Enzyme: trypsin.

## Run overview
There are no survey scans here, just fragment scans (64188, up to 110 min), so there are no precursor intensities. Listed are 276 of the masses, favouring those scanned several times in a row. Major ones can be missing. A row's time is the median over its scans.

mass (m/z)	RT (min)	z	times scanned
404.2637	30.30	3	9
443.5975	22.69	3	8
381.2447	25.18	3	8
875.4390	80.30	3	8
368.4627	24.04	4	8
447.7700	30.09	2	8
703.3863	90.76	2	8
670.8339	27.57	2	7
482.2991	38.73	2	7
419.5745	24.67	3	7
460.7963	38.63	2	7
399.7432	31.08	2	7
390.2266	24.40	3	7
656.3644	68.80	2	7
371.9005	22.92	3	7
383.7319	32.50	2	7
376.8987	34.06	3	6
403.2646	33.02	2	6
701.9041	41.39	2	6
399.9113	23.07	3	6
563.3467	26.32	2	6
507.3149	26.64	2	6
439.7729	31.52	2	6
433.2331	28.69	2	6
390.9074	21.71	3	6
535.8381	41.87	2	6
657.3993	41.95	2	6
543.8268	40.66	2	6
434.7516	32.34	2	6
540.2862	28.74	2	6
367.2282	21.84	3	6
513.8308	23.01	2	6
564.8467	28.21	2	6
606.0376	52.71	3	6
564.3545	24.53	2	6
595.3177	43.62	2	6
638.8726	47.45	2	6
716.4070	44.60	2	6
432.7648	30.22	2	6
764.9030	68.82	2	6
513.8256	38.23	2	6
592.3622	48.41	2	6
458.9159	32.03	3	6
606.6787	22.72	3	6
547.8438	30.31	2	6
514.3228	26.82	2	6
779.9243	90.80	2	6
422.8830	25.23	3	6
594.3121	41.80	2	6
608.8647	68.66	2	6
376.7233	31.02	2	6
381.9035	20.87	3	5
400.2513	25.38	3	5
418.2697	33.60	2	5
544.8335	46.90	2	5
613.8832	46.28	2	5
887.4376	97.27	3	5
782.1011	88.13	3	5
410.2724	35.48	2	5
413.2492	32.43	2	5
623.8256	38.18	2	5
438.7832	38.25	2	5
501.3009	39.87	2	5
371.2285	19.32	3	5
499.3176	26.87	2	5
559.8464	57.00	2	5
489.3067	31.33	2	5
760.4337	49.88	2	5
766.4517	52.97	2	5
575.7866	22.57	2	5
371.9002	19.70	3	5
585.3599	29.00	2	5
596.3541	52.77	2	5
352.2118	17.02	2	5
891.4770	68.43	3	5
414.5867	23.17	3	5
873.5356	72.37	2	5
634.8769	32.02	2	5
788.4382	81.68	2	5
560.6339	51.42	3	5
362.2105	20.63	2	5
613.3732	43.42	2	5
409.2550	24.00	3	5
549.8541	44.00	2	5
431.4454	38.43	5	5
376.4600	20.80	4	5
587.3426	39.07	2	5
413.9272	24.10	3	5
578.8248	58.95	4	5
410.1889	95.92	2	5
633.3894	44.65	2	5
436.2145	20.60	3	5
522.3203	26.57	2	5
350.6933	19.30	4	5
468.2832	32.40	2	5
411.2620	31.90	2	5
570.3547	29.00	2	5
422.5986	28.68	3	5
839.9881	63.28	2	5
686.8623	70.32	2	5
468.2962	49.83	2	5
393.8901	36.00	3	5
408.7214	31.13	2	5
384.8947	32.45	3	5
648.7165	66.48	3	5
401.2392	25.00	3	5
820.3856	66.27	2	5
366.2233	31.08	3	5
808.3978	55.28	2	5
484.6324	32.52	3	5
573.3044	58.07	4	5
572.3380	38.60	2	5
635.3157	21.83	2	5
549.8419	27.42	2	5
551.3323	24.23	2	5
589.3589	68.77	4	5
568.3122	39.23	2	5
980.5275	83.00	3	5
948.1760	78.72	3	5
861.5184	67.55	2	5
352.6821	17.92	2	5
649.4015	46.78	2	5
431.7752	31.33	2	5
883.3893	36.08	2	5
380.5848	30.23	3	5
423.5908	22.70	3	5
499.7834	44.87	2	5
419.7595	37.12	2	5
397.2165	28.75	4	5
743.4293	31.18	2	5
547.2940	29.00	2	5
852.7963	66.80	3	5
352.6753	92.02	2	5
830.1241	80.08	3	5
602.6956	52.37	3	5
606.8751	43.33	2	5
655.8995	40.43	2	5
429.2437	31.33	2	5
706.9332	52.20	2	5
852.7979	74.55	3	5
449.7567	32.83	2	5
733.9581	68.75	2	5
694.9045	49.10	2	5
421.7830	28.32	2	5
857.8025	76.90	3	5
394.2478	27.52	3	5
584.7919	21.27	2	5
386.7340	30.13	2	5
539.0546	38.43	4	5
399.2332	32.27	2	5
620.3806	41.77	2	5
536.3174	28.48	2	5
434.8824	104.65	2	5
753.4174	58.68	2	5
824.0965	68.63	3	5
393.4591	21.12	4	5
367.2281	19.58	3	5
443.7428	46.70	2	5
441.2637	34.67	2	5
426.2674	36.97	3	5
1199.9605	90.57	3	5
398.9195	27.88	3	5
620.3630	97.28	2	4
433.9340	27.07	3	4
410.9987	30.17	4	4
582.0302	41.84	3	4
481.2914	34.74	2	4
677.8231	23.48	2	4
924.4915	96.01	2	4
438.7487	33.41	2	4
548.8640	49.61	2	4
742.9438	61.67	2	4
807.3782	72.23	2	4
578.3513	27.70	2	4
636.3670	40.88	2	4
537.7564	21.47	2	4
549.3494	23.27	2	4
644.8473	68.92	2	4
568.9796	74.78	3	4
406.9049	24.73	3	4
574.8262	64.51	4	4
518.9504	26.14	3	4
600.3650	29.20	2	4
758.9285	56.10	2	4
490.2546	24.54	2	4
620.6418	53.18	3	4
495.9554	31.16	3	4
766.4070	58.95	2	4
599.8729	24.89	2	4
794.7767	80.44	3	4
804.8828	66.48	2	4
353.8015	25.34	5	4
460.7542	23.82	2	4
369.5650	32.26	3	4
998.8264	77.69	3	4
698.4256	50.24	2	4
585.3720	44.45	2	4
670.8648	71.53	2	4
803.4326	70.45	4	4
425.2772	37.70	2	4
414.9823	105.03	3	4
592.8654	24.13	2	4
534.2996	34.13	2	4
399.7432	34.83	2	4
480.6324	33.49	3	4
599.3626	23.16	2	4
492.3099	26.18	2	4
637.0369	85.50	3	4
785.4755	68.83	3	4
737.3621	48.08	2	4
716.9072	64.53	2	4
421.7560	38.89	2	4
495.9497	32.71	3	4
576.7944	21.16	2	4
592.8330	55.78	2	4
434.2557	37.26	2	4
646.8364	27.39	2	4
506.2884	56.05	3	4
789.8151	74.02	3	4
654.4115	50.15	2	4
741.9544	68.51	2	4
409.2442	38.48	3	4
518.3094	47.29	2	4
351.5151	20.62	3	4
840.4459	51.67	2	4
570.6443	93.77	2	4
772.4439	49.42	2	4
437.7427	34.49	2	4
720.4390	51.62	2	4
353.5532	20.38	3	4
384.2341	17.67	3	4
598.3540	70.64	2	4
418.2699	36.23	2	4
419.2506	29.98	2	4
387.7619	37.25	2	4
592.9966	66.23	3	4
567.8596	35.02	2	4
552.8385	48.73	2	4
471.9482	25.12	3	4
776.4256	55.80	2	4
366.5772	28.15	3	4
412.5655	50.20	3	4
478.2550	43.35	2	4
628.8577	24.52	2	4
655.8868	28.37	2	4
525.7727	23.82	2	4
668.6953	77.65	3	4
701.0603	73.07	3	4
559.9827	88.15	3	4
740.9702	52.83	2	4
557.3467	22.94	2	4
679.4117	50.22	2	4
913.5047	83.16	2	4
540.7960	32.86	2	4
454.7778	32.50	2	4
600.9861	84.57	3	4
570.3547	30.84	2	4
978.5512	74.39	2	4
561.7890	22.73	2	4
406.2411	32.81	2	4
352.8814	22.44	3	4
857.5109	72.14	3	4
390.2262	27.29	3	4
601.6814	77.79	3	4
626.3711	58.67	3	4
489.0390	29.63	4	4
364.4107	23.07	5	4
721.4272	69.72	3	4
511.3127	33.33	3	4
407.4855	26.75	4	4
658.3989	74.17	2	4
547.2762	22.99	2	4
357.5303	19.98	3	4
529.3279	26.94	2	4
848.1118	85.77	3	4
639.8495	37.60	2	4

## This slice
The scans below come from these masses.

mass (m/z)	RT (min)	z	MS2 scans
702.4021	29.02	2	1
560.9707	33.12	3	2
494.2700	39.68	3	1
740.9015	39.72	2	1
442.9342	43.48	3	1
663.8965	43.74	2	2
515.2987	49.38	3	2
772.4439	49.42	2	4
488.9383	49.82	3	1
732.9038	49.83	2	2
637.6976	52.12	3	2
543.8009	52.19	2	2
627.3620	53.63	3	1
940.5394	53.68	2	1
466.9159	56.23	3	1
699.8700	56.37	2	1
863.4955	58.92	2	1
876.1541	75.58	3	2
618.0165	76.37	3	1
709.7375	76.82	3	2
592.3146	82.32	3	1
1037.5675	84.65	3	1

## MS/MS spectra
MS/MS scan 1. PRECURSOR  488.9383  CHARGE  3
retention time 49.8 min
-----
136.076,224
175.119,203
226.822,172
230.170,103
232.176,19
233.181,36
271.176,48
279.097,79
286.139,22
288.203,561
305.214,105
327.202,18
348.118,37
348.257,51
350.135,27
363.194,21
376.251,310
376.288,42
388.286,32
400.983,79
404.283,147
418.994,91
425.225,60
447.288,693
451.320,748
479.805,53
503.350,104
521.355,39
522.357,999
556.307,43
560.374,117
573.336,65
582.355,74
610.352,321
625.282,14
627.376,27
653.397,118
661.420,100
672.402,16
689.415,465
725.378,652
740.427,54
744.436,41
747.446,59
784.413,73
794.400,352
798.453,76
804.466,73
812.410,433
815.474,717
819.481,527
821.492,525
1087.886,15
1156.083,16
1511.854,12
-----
Proposed peptide: [+304.2071]-AAYDSMAK[+304.2071] 99%
Interpreted peaks: 136.076 is imm Y; 279.097 is YD internal; 305.214 is cleaved tag; 327.202 is y3 2+; 348.257 is a1; 350.135 is AYD internal; 376.251 is b1; 447.288 is b2; 451.320 is y1; 522.357 is y2; 582.355 is a3; 610.352 is b3; 653.397 is y3; 725.378 is b4; 740.427 is y4; 784.413 is a5; 794.400 is b5-H2O; 812.410 is b5

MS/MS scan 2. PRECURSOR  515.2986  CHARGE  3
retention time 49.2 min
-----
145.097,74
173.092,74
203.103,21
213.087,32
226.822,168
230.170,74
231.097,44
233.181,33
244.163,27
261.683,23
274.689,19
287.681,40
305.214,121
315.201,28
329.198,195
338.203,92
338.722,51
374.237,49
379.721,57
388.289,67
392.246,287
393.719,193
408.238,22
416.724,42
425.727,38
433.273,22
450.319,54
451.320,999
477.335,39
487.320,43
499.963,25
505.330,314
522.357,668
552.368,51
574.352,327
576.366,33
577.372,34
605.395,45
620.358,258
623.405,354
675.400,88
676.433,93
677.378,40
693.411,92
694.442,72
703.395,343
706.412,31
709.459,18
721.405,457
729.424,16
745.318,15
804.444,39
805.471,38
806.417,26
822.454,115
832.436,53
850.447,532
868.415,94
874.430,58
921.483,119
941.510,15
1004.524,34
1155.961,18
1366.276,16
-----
Proposed peptide: [+304.2071]-ESVTEATAK[+304.2071] 80%; [+304.2071]-SEVTEATAK[+304.2071] 20%
Interpreted peaks for the first candidate: 145.097 is AT-CO internal; 173.092 is AT internal; 203.103 is TE-CO internal; 213.087 is TE-H2O internal; 231.097 is TE internal; 261.683 is y2 2+; 305.214 is cleaved tag; 338.722 is y4-H2O 2+; 451.320 is y1; 505.330 is y2-NH3; 522.357 is y2; 605.395 is y3-H2O; 620.358 is b3; 623.405 is y3; 676.433 is y4-H2O; 693.411 is a4; 694.442 is y4; 703.395 is b4-H2O; 721.405 is b4; 805.471 is y5-H2O; 822.454 is a5; 832.436 is b5-H2O; 850.447 is b5; 921.483 is b6; 1004.524 is b7-H2O

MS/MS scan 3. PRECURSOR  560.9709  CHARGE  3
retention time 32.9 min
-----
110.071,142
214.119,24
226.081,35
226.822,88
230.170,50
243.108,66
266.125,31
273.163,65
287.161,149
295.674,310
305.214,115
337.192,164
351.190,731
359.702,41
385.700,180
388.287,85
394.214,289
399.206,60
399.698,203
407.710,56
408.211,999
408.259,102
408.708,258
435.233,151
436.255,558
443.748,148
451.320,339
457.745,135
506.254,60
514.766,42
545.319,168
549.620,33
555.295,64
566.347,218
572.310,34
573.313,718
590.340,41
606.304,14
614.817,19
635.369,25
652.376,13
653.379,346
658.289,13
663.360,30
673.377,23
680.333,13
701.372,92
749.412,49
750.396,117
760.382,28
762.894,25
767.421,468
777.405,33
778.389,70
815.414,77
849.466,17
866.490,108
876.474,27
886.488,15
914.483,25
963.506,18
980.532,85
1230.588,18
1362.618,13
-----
Proposed peptide: [+304.2071]-MHQNVNSDK[+304.2071] 99%
Interpreted peaks: 110.071 is imm H; 214.119 is NV internal; 243.108 is QN internal; 266.125 is HQ internal; 287.161 is b2 2+; 305.214 is cleaved tag; 351.190 is b3 2+; 399.206 is b4-H2O 2+; 399.698 is b4-NH3 2+; 408.211 is b4 2+; 408.259 is a1; 436.255 is b1; 451.320 is y1; 457.745 is b5 2+; 506.254 is b6-NH3 2+; 514.766 is b6 2+; 545.319 is a2; 555.295 is precursor-NH3 3+; 566.347 is y2; 573.313 is b2; 614.817 is y8-NH3 2+; 635.369 is y3-H2O; 653.379 is y3; 673.377 is a3; 701.372 is b3; 749.412 is y4-H2O; 750.396 is y4-NH3; 767.421 is y4; 815.414 is b4; 849.466 is y5-NH3; 866.490 is y5; 886.488 is a5; 914.483 is b5; 963.506 is y6-NH3; 980.532 is y6; 1230.588 is b8

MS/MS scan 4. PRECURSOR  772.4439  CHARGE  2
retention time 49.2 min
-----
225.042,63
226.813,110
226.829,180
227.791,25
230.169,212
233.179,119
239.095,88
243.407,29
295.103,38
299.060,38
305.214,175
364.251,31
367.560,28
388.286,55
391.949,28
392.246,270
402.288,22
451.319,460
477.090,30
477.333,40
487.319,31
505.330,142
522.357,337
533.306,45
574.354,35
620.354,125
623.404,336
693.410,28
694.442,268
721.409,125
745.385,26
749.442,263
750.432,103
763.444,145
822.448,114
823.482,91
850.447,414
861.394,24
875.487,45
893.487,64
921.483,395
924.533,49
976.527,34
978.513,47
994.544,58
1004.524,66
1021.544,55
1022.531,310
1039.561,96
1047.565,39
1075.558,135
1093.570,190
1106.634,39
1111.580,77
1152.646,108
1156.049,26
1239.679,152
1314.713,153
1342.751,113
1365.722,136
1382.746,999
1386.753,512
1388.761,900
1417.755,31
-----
Proposed peptide: [+304.2071]-SEVTEATAK[+304.2071] 60%; [+304.2071]-ESVTEATAK[+304.2071] 15%
Interpreted peaks for the first candidate: 305.214 is cleaved tag; 364.251 is a1; 392.246 is b1; 451.319 is y1; 505.330 is y2-NH3; 522.357 is y2; 620.354 is b3; 623.404 is y3; 693.410 is a4; 694.442 is y4; 721.409 is b4; 763.444 is precursor-H2O 2+; 822.448 is a5; 823.482 is y5; 850.447 is b5; 893.487 is a6; 921.483 is b6; 924.533 is y6; 1004.524 is b7-H2O; 1022.531 is b7; 1075.558 is b8-H2O; 1093.570 is b8; 1152.646 is y8

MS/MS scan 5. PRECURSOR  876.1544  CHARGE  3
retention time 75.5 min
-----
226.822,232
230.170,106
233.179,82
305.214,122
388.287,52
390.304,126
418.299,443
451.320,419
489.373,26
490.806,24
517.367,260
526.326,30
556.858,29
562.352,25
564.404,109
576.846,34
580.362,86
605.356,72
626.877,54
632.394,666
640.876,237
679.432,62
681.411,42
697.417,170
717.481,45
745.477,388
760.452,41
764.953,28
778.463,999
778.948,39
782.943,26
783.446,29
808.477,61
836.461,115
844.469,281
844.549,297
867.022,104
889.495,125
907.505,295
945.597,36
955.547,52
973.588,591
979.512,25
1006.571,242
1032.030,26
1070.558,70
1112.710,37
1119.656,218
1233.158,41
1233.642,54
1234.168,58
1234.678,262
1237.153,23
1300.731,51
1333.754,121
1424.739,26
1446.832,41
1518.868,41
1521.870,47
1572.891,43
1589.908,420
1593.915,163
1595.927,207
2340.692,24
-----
Proposed peptide: [+304.2071]-K[+304.2071]NEATGALYDFEDIK[+304.2071] 99%
Interpreted peaks: 305.214 is cleaved tag; 451.320 is y1; 490.806 is b3 2+; 526.326 is b4 2+; 564.404 is y2; 576.846 is b5 2+; 605.356 is b6 2+; 640.876 is b7 2+; 679.432 is y3; 697.417 is b8 2+; 778.948 is b9 2+; 808.477 is y4; 836.461 is b10 2+; 955.547 is y5; 1032.030 is b13 2+; 1070.558 is y6; 1233.642 is y7
Another precursor seems to contribute: [+304.2071]-LVDIVEPTEK[+304.2071], 2+, precursor 876.03. Ions: 517.367 is b2; 580.362 is y2; 632.394 is b3; 681.411 is y3; 745.477 is b4; 778.463 is y4; 844.549 is b5; 907.505 is y5; 973.588 is b6; 1006.571 is y6; 1119.656 is y7; 1234.678 is y8; 1300.731 is b9; 1333.754 is y9

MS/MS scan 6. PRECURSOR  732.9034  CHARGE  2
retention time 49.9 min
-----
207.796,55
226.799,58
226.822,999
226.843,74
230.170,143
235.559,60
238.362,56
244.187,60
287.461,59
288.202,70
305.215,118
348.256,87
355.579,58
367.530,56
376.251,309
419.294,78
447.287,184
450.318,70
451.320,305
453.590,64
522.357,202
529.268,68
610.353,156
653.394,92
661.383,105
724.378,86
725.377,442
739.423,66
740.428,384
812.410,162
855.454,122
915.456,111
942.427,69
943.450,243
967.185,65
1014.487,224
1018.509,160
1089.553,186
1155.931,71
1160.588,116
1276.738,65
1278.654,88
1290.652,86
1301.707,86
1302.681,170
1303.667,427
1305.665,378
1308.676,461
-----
The same neutral mass as scan 1, at another charge and at about the same time. The peaks in common include that scan's b2, b3, b4, b5, y1, y2, y3 and y4.
Proposed peptide: [+304.2071]-AAYDSMAK[+304.2071] 99%
Interpreted peaks: 305.215 is cleaved tag; 348.256 is a1; 376.251 is b1; 419.294 is a2; 447.287 is b2; 451.320 is y1; 522.357 is y2; 610.353 is b3; 653.394 is y3; 725.377 is b4; 740.428 is y4; 812.410 is b5; 855.454 is y5; 915.456 is a6; 943.450 is b6; 1014.487 is b7; 1018.509 is y6; 1089.553 is y7

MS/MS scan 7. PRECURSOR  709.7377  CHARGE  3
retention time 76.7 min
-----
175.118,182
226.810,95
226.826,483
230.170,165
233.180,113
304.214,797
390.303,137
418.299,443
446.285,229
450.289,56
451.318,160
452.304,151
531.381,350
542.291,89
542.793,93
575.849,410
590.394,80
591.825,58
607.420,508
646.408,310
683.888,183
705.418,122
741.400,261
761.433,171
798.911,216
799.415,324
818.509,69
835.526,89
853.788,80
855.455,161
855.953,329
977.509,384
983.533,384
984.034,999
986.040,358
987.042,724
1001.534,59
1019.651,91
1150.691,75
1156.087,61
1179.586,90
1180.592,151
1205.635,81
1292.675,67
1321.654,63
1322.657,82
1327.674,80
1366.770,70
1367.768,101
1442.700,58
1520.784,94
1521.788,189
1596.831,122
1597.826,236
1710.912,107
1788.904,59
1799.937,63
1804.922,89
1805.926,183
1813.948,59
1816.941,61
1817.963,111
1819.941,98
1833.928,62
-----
Proposed peptide: [+304.2071]-LLN[+0.9840]DTDMAIIDK[+304.2071]R 99%
Interpreted peaks: 175.118 is y1; 304.214 is y2 2+; 390.303 is a1; 418.299 is b1; 531.381 is b2; 575.849 is y7 2+; 590.394 is y2-NH3; 607.420 is y2; 646.408 is b3; 683.888 is y9 2+; 705.418 is y3-NH3; 741.400 is y10 2+; 761.433 is b4; 798.911 is y11 2+; 799.415 is y11 2+ isotope; 818.509 is y4-NH3; 835.526 is y4; 855.455 is y12 2+; 855.953 is y12 2+ isotope; 977.509 is b6; 1019.651 is y6; 1150.691 is y7; 1179.586 is b8; 1292.675 is b9; 1366.770 is y9; 1367.768 is y9 isotope; 1520.784 is b11; 1596.831 is y11

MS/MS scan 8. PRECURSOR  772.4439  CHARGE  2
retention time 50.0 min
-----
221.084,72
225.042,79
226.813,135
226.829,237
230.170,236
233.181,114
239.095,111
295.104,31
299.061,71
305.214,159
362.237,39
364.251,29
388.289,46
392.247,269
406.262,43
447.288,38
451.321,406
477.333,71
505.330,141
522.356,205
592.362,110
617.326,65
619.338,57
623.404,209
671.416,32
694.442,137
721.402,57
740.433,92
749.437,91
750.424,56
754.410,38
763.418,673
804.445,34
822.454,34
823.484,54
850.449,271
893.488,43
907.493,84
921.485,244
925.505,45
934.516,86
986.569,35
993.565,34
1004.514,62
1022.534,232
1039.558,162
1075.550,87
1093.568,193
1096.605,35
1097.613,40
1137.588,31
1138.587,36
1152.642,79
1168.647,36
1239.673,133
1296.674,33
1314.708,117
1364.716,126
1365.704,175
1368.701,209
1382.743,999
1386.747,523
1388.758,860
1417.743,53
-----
Proposed peptide: [+304.2071]-SEVTEATAK[+304.2071] 50%; [+304.2071]-ESVTEATAK[+304.2071] 25%
Interpreted peaks for the first candidate: 305.214 is cleaved tag; 364.251 is a1; 392.247 is b1; 451.321 is y1; 505.330 is y2-NH3; 522.356 is y2; 592.362 is a3; 623.404 is y3; 694.442 is y4; 721.402 is b4; 822.454 is a5; 823.484 is y5; 850.449 is b5; 893.488 is a6; 921.485 is b6; 1004.514 is b7-H2O; 1022.534 is b7; 1075.550 is b8-H2O; 1093.568 is b8; 1152.642 is y8

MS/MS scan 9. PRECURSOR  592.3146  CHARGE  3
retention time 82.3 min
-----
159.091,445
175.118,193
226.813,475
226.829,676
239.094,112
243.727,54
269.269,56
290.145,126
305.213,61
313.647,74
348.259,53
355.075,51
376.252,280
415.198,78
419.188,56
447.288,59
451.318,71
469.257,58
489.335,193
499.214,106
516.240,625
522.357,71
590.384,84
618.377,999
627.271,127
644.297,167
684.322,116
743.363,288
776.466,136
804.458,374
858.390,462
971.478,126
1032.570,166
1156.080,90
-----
Proposed peptide: [+304.2071]-ALEWLDVQPEDR 99%
Interpreted peaks: 159.091 is imm W; 175.118 is y1; 290.145 is y2; 305.213 is cleaved tag; 313.647 is y5-H2O 2+; 348.259 is a1; 376.252 is b1; 415.198 is WLD internal; 419.188 is y3; 489.335 is b2; 499.214 is y4-NH3; 516.240 is y4; 590.384 is a3; 618.377 is b3; 627.271 is y5-NH3; 644.297 is y5; 743.363 is y6; 776.466 is a4; 804.458 is b4; 858.390 is y7; 971.478 is y8; 1032.570 is b6

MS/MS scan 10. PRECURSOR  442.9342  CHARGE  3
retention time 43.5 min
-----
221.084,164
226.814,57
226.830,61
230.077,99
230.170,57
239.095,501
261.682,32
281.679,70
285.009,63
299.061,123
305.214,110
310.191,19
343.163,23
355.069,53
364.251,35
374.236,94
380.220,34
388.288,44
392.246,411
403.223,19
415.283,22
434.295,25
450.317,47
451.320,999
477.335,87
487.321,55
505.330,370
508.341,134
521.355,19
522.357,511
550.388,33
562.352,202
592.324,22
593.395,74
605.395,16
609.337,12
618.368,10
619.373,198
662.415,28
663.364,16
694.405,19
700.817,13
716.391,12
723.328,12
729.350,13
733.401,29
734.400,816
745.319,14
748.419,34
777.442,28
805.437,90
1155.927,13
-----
Proposed peptide: [+304.2071]-SLGGDAAK[+304.2071] 99%
Interpreted peaks: 230.077 is GGD internal; 261.682 is y2 2+; 305.214 is cleaved tag; 343.163 is LGGD internal; 364.251 is a1; 392.246 is b1; 403.223 is y6-NH3 2+; 434.295 is y1-NH3; 451.320 is y1; 477.335 is a2; 487.321 is b2-H2O; 505.330 is b2; 522.357 is y2; 562.352 is b3; 593.395 is y3; 619.373 is b4; 716.391 is b5-H2O; 734.400 is b5; 748.419 is y5-NH3; 777.442 is a6; 805.437 is b6

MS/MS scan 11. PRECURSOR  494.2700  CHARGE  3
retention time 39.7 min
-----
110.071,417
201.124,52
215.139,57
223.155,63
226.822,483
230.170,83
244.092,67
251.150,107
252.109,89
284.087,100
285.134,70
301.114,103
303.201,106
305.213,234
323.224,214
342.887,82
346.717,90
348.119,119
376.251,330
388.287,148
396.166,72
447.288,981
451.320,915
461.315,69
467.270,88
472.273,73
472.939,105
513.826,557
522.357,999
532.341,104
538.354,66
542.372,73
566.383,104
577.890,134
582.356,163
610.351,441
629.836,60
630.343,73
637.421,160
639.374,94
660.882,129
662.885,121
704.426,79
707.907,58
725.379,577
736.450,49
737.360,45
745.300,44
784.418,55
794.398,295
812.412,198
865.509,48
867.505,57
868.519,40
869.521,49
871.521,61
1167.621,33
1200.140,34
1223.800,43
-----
Compared with scan 1, this peptide measures about 16.00 Da heavier. Shared peaks include scan 1's b1, b2, b3, b4, b5, y1 and y2.
Proposed peptide: [+304.2071]-AAYDSM[+15.9949]AK[+304.2071] 99%
Interpreted peaks: 305.213 is cleaved tag; 376.251 is b1; 447.288 is b2; 451.320 is y1; 472.939 is precursor-CH4SO 3+; 522.357 is y2; 582.356 is a3; 610.351 is b3; 725.379 is b4; 784.418 is a5; 794.398 is b5-H2O; 812.412 is b5

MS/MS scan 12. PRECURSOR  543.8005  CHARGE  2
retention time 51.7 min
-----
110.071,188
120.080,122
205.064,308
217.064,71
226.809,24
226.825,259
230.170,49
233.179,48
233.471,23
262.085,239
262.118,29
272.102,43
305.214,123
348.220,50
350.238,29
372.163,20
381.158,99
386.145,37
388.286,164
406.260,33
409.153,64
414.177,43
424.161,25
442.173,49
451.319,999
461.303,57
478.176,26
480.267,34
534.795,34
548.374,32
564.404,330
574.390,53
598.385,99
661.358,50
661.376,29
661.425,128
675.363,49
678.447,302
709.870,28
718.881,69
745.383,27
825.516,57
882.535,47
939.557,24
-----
Proposed peptide: M[+15.9949]GGFNLK[+304.2071] 99%
Interpreted peaks: 120.080 is imm F; 205.064 is b2; 262.085 is b3; 262.118 is FN internal; 305.214 is cleaved tag; 381.158 is a4; 409.153 is b4; 451.319 is y1; 534.795 is precursor-H2O 2+; 564.404 is y2; 661.425 is y3-NH3; 678.447 is y3; 825.516 is y4; 882.535 is y5; 939.557 is y6

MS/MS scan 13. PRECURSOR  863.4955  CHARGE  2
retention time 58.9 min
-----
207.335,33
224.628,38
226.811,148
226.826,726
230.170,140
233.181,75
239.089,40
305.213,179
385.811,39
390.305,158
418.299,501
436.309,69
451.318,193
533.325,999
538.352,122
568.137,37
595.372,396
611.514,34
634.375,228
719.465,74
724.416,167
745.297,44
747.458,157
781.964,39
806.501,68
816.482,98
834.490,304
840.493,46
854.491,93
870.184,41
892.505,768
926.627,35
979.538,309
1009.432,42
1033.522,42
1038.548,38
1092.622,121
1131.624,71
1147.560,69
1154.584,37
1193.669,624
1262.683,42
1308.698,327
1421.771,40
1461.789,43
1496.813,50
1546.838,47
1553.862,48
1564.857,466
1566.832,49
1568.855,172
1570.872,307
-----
Proposed peptide: [+304.2071]-LN[+0.9840]TLSPAEGSK[+304.2071] 99%
Interpreted peaks: 305.213 is cleaved tag; 390.305 is a1; 418.299 is b1; 451.318 is y1; 533.325 is b2; 538.352 is y2; 595.372 is y3; 634.375 is b3; 719.465 is a4; 724.416 is y4; 747.458 is b4; 816.482 is b5-H2O; 834.490 is b5; 854.491 is precursor-H2O 2+; 892.505 is y6; 979.538 is y7; 1092.622 is y8; 1131.624 is b8; 1193.669 is y9; 1308.698 is y10

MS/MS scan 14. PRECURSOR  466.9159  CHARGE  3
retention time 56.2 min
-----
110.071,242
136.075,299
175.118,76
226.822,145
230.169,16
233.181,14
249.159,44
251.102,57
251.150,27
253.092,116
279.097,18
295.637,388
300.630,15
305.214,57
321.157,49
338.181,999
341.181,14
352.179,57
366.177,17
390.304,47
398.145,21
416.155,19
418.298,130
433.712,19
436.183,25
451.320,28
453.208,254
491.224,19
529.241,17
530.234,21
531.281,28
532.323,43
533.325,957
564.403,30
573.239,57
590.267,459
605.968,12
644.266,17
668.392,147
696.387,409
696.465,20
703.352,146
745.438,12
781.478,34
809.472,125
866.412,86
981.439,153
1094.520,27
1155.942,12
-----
Proposed peptide: [+304.2071]-IDYLHDYR 99%
Interpreted peaks: 110.071 is imm H; 136.075 is imm Y; 175.118 is y1; 251.102 is DY-CO internal; 251.150 is LH internal; 253.092 is HD internal; 279.097 is DY internal; 295.637 is y4 2+; 305.214 is cleaved tag; 321.157 is y2-NH3; 338.181 is y2; 352.179 is y5 2+; 366.177 is LHD internal; 390.304 is a1; 416.155 is HDY internal; 418.298 is b1; 433.712 is y6 2+; 436.183 is y3-NH3; 453.208 is y3; 491.224 is y7 2+; 529.241 is DYLH internal; 531.281 is b6 2+; 533.325 is b2; 573.239 is y4-NH3; 590.267 is y4; 668.392 is a3; 696.387 is b3; 703.352 is y5; 781.478 is a4; 809.472 is b4; 866.412 is y6; 981.439 is y7

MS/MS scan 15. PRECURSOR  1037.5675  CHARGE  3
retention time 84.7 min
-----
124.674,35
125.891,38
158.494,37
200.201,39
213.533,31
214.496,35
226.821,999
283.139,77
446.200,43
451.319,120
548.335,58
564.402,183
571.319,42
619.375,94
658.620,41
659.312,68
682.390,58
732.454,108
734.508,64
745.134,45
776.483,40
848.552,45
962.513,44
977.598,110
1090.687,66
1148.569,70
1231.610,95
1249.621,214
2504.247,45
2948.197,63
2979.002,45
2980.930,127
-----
Proposed peptide: [+304.2071]-GSVAIDDEGTPGQYNVLIENGILK[+304.2071] 99%
Interpreted peaks: 283.139 is PGQ internal; 446.200 is PGQY internal; 451.319 is y1; 548.335 is b3; 564.402 is y2; 619.375 is b4; 659.312 is PGQYNV internal; 732.454 is b5; 734.508 is y4; 848.552 is y5; 962.513 is b7; 977.598 is y6; 1090.687 is y7; 1148.569 is b9; 1231.610 is b10-H2O; 1249.621 is b10

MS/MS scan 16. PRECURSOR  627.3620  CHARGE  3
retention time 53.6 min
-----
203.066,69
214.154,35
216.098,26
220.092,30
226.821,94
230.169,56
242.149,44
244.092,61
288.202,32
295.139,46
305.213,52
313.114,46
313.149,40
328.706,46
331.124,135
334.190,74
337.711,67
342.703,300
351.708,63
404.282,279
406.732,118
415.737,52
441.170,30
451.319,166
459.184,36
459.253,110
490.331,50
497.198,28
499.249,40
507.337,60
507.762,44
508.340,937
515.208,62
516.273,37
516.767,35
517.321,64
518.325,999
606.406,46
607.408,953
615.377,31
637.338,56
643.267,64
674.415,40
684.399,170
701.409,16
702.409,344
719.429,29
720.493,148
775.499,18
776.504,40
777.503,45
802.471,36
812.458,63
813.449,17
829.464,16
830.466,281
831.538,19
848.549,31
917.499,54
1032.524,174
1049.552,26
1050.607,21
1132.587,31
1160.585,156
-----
Proposed peptide: [+304.2071]-VNPSQSDQIVGK[+304.2071] 99%
Interpreted peaks: 203.066 is SD internal; 214.154 is QI-CO internal; 216.098 is SQ internal; 242.149 is QI internal; 244.092 is DQ internal; 295.139 is PSQ-H2O internal; 305.213 is cleaved tag; 313.114 is QSD-H2O internal; 313.149 is PSQ internal; 331.124 is QSD internal; 404.282 is b1; 451.319 is y1; 459.184 is QSDQ internal; 490.331 is a2; 508.340 is y2; 515.208 is PSQSD internal; 518.325 is b2; 607.408 is y3; 615.377 is b3; 643.267 is PSQSDQ internal; 674.415 is a4; 684.399 is b4-H2O; 702.409 is b4; 720.493 is y4; 802.471 is a5; 812.458 is b5-H2O; 813.449 is b5-NH3; 830.466 is b5; 848.549 is y5; 917.499 is b6; 1032.524 is b7; 1050.607 is y7; 1132.587 is a8; 1160.585 is b8

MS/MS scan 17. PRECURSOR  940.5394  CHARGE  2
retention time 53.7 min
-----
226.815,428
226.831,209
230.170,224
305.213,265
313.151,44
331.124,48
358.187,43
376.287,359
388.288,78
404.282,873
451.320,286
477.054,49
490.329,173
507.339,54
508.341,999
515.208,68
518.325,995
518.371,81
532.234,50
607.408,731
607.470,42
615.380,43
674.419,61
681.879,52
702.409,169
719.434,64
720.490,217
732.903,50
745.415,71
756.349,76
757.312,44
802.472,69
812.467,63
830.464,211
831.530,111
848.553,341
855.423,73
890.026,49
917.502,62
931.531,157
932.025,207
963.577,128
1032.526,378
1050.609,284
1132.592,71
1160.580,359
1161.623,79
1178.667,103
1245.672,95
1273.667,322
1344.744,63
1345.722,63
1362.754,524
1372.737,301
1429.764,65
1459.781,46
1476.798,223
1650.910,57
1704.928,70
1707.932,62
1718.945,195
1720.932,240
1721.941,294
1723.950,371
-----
The same neutral mass as scan 16, in a different charge state and at about the same time. The peaks in common include that scan's b7, b8, y1, y2, y3, y4, y5 and y7.
Proposed peptide: [+304.2071]-VNPSQSDQIVGK[+304.2071] 99%
Interpreted peaks: 305.213 is cleaved tag; 313.151 is PSQ internal; 331.124 is QSD internal; 376.287 is a1; 404.282 is b1; 451.320 is y1; 490.329 is a2; 508.341 is y2; 515.208 is PSQSD internal; 518.325 is b2; 607.408 is y3; 615.380 is b3; 674.419 is a4; 681.879 is y10 2+; 702.409 is b4; 720.490 is y4; 802.472 is a5; 830.464 is b5; 831.530 is y5-NH3; 848.553 is y5; 917.502 is b6; 931.531 is precursor-H2O 2+; 932.025 is precursor-NH3 2+; 963.577 is y6; 1032.526 is b7; 1050.609 is y7; 1132.592 is a8; 1160.580 is b8; 1178.667 is y8; 1245.672 is a9; 1273.667 is b9; 1344.744 is y10-H2O; 1345.722 is y10-NH3; 1362.754 is y10; 1372.737 is b10; 1429.764 is b11; 1459.781 is y11-NH3; 1476.798 is y11

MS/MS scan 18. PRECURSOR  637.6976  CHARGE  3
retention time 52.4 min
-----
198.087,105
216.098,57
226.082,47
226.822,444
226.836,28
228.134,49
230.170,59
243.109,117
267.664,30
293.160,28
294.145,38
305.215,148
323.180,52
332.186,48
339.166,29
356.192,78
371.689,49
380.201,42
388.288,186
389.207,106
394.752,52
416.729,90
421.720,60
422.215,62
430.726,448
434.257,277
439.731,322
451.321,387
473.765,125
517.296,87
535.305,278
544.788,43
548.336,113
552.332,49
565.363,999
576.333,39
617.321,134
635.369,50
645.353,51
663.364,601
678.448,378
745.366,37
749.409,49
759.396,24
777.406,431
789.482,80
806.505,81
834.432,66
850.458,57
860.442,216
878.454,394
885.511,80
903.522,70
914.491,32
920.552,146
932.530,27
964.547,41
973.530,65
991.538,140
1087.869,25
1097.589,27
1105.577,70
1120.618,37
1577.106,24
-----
Proposed peptide: [+304.2071]-ETQNTLNQLNK[+304.2071] 99%
Interpreted peaks: 198.087 is NT-H2O internal; 216.098 is NT internal; 228.134 is LN internal; 243.109 is QN internal; 305.215 is cleaved tag; 356.192 is LNQ internal; 434.257 is b1; 451.321 is y1; 517.296 is b2-H2O; 535.305 is b2; 548.336 is y2-NH3; 565.363 is y2; 635.369 is a3; 645.353 is b3-H2O; 663.364 is b3; 678.448 is y3; 749.409 is a4; 759.396 is b4-H2O; 777.406 is b4; 789.482 is y4-NH3; 806.505 is y4; 850.458 is a5; 860.442 is b5-H2O; 878.454 is b5; 903.522 is y5-NH3; 920.552 is y5; 973.530 is b6-H2O; 991.538 is b6; 1105.577 is b7

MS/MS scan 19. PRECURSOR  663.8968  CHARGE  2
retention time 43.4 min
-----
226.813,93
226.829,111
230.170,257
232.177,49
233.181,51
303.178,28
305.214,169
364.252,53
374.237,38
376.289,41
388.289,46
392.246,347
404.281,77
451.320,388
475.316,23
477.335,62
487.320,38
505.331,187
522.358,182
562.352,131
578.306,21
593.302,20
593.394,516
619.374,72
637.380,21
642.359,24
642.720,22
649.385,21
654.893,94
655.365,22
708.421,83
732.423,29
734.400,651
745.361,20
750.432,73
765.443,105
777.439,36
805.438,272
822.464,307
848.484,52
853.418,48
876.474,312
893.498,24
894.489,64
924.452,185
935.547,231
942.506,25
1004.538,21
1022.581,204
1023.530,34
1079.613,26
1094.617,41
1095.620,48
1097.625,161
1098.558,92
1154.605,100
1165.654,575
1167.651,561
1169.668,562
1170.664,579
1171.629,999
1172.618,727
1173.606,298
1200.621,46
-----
Same neutral mass as scan 10, at another charge and at about the same time. The peaks in common include that scan's b2, b3, b4, b5, b6, y1, y2 and y3.
Proposed peptide: [+304.2071]-SLGGDAAK[+304.2071] 99%
Interpreted peaks: 305.214 is cleaved tag; 364.252 is a1; 392.246 is b1; 451.320 is y1; 477.335 is a2; 487.320 is b2-H2O; 505.331 is b2; 522.358 is y2; 562.352 is b3; 593.394 is y3; 619.374 is b4; 654.893 is precursor-H2O 2+; 708.421 is y4; 734.400 is b5; 765.443 is y5; 777.439 is a6; 805.438 is b6; 822.464 is y6; 848.484 is a7; 876.474 is b7; 935.547 is y7
Another precursor seems to contribute: [+304.2071]-VASSTFQGAR, 2+, precursor 664.37. Ions: 303.178 is y3; 475.316 is b2; 578.306 is y5; 649.385 is b4; 750.432 is b5; 853.418 is y8; 924.452 is y9

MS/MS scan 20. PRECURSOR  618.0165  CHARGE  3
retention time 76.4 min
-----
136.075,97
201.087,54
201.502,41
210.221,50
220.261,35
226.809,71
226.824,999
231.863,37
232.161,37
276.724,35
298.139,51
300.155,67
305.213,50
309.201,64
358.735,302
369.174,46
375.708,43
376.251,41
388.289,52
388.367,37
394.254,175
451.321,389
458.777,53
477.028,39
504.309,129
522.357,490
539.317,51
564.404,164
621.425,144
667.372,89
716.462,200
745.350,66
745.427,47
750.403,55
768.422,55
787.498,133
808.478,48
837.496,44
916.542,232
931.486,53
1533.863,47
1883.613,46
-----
Proposed peptide: [+304.2071]-AYQTYIDELK[+304.2071] 99%
Interpreted peaks: 136.075 is imm Y; 305.213 is cleaved tag; 376.251 is b1; 451.321 is y1; 539.317 is b2; 564.404 is y2; 667.372 is b3; 768.422 is b4; 808.478 is y4; 931.486 is b5
Another precursor seems to contribute: [+304.2071]-QAIVAEVSEVAK[+304.2071], 3+, precursor 618.04. Ions: 504.309 is b2; 522.357 is y2; 621.425 is y3; 716.462 is b4; 787.498 is b5; 837.496 is y5; 916.542 is b6

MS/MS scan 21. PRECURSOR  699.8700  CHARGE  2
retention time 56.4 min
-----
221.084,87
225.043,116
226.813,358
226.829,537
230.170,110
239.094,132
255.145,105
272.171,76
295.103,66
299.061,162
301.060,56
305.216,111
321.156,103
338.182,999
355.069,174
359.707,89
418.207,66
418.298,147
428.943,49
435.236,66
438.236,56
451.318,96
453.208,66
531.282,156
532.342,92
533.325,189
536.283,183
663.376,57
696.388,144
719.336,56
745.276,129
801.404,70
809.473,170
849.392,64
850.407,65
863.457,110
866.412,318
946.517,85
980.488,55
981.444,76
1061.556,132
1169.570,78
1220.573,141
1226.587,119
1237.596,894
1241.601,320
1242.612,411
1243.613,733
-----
The same neutral mass as scan 14, at another charge and at about the same time. Shared peaks include scan 14's b2, b3, b4, b6 2+, y2, y3, y6 and y7.
Proposed peptide: [+304.2071]-IDYLHDYR 99%
Interpreted peaks: 305.216 is cleaved tag; 321.156 is y2-NH3; 338.182 is y2; 418.298 is b1; 453.208 is y3; 531.282 is b6 2+; 533.325 is b2; 696.388 is b3; 809.473 is b4; 849.392 is y6-NH3; 866.412 is y6; 981.444 is y7; 1061.556 is b6

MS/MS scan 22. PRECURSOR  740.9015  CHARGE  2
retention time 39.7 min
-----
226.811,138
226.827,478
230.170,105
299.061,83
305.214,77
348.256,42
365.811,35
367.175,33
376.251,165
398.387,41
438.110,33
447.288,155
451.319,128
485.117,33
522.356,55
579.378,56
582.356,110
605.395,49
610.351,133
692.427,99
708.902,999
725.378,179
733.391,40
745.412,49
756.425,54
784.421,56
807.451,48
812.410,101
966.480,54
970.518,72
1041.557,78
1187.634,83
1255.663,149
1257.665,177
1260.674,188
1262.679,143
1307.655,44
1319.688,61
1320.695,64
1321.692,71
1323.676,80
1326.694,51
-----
Same neutral mass as scan 11, in a different charge state and at about the same time. The peaks in common include scan 11's b1, b2, b3, b4, b5, y1 and y2.
Proposed peptide: [+304.2071]-AAYDSM[+15.9949]AK[+304.2071] 99%
Interpreted peaks: 305.214 is cleaved tag; 348.256 is a1; 376.251 is b1; 447.288 is b2; 451.319 is y1; 522.356 is y2; 582.356 is a3; 605.395 is y3-CH4SO; 610.351 is b3; 692.427 is y4-CH4SO; 708.902 is precursor-CH4SO 2+; 725.378 is b4; 756.425 is y4; 807.451 is y5-CH4SO; 812.410 is b5; 966.480 is b7-CH4SO; 970.518 is y6-CH4SO; 1041.557 is y7-CH4SO

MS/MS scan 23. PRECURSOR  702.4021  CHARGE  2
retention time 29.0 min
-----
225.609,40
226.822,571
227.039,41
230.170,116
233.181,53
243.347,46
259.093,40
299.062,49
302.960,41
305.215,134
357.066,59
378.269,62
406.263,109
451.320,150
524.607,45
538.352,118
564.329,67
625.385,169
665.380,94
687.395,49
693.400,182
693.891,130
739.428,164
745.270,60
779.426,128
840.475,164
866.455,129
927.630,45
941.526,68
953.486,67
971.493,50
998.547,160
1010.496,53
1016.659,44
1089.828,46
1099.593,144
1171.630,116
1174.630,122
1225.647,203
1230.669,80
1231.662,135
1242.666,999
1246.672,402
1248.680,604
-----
Proposed peptide: [+304.2071]-TGTTNSSK[+304.2071] 99%
Interpreted peaks: 305.215 is cleaved tag; 378.269 is a1; 406.263 is b1; 451.320 is y1; 538.352 is y2; 564.329 is b3; 625.385 is y3; 665.380 is b4; 693.400 is precursor-H2O 2+; 693.891 is precursor-NH3 2+; 739.428 is y4; 779.426 is b5; 840.475 is y5; 866.455 is b6; 941.526 is y6; 953.486 is b7; 998.547 is y7

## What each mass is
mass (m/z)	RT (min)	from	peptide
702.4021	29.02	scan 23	[+304.2071]-TGTTNSSK[+304.2071]
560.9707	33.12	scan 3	[+304.2071]-MHQNVNSDK[+304.2071]
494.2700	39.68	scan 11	[+304.2071]-AAYDSM[+15.9949]AK[+304.2071]
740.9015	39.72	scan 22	[+304.2071]-AAYDSM[+15.9949]AK[+304.2071]
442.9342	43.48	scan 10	[+304.2071]-SLGGDAAK[+304.2071]
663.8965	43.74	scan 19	[+304.2071]-SLGGDAAK[+304.2071]
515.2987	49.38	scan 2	[+304.2071]-ESVTEATAK[+304.2071] (uncertain)
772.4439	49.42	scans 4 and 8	[+304.2071]-SEVTEATAK[+304.2071] (uncertain)
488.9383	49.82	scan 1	[+304.2071]-AAYDSMAK[+304.2071]
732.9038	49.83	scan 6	[+304.2071]-AAYDSMAK[+304.2071]
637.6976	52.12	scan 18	[+304.2071]-ETQNTLNQLNK[+304.2071]
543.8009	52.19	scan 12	M[+15.9949]GGFNLK[+304.2071]
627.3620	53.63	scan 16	[+304.2071]-VNPSQSDQIVGK[+304.2071]
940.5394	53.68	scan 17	[+304.2071]-VNPSQSDQIVGK[+304.2071]
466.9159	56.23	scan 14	[+304.2071]-IDYLHDYR
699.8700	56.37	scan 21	[+304.2071]-IDYLHDYR
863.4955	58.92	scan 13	[+304.2071]-LN[+0.9840]TLSPAEGSK[+304.2071]
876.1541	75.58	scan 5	[+304.2071]-K[+304.2071]NEATGALYDFEDIK[+304.2071]
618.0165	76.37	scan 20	[+304.2071]-AYQTYIDELK[+304.2071]
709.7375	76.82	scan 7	[+304.2071]-LLN[+0.9840]DTDMAIIDK[+304.2071]R
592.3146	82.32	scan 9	[+304.2071]-ALEWLDVQPEDR
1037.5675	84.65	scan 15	[+304.2071]-GSVAIDDEGTPGQYNVLIENGILK[+304.2071]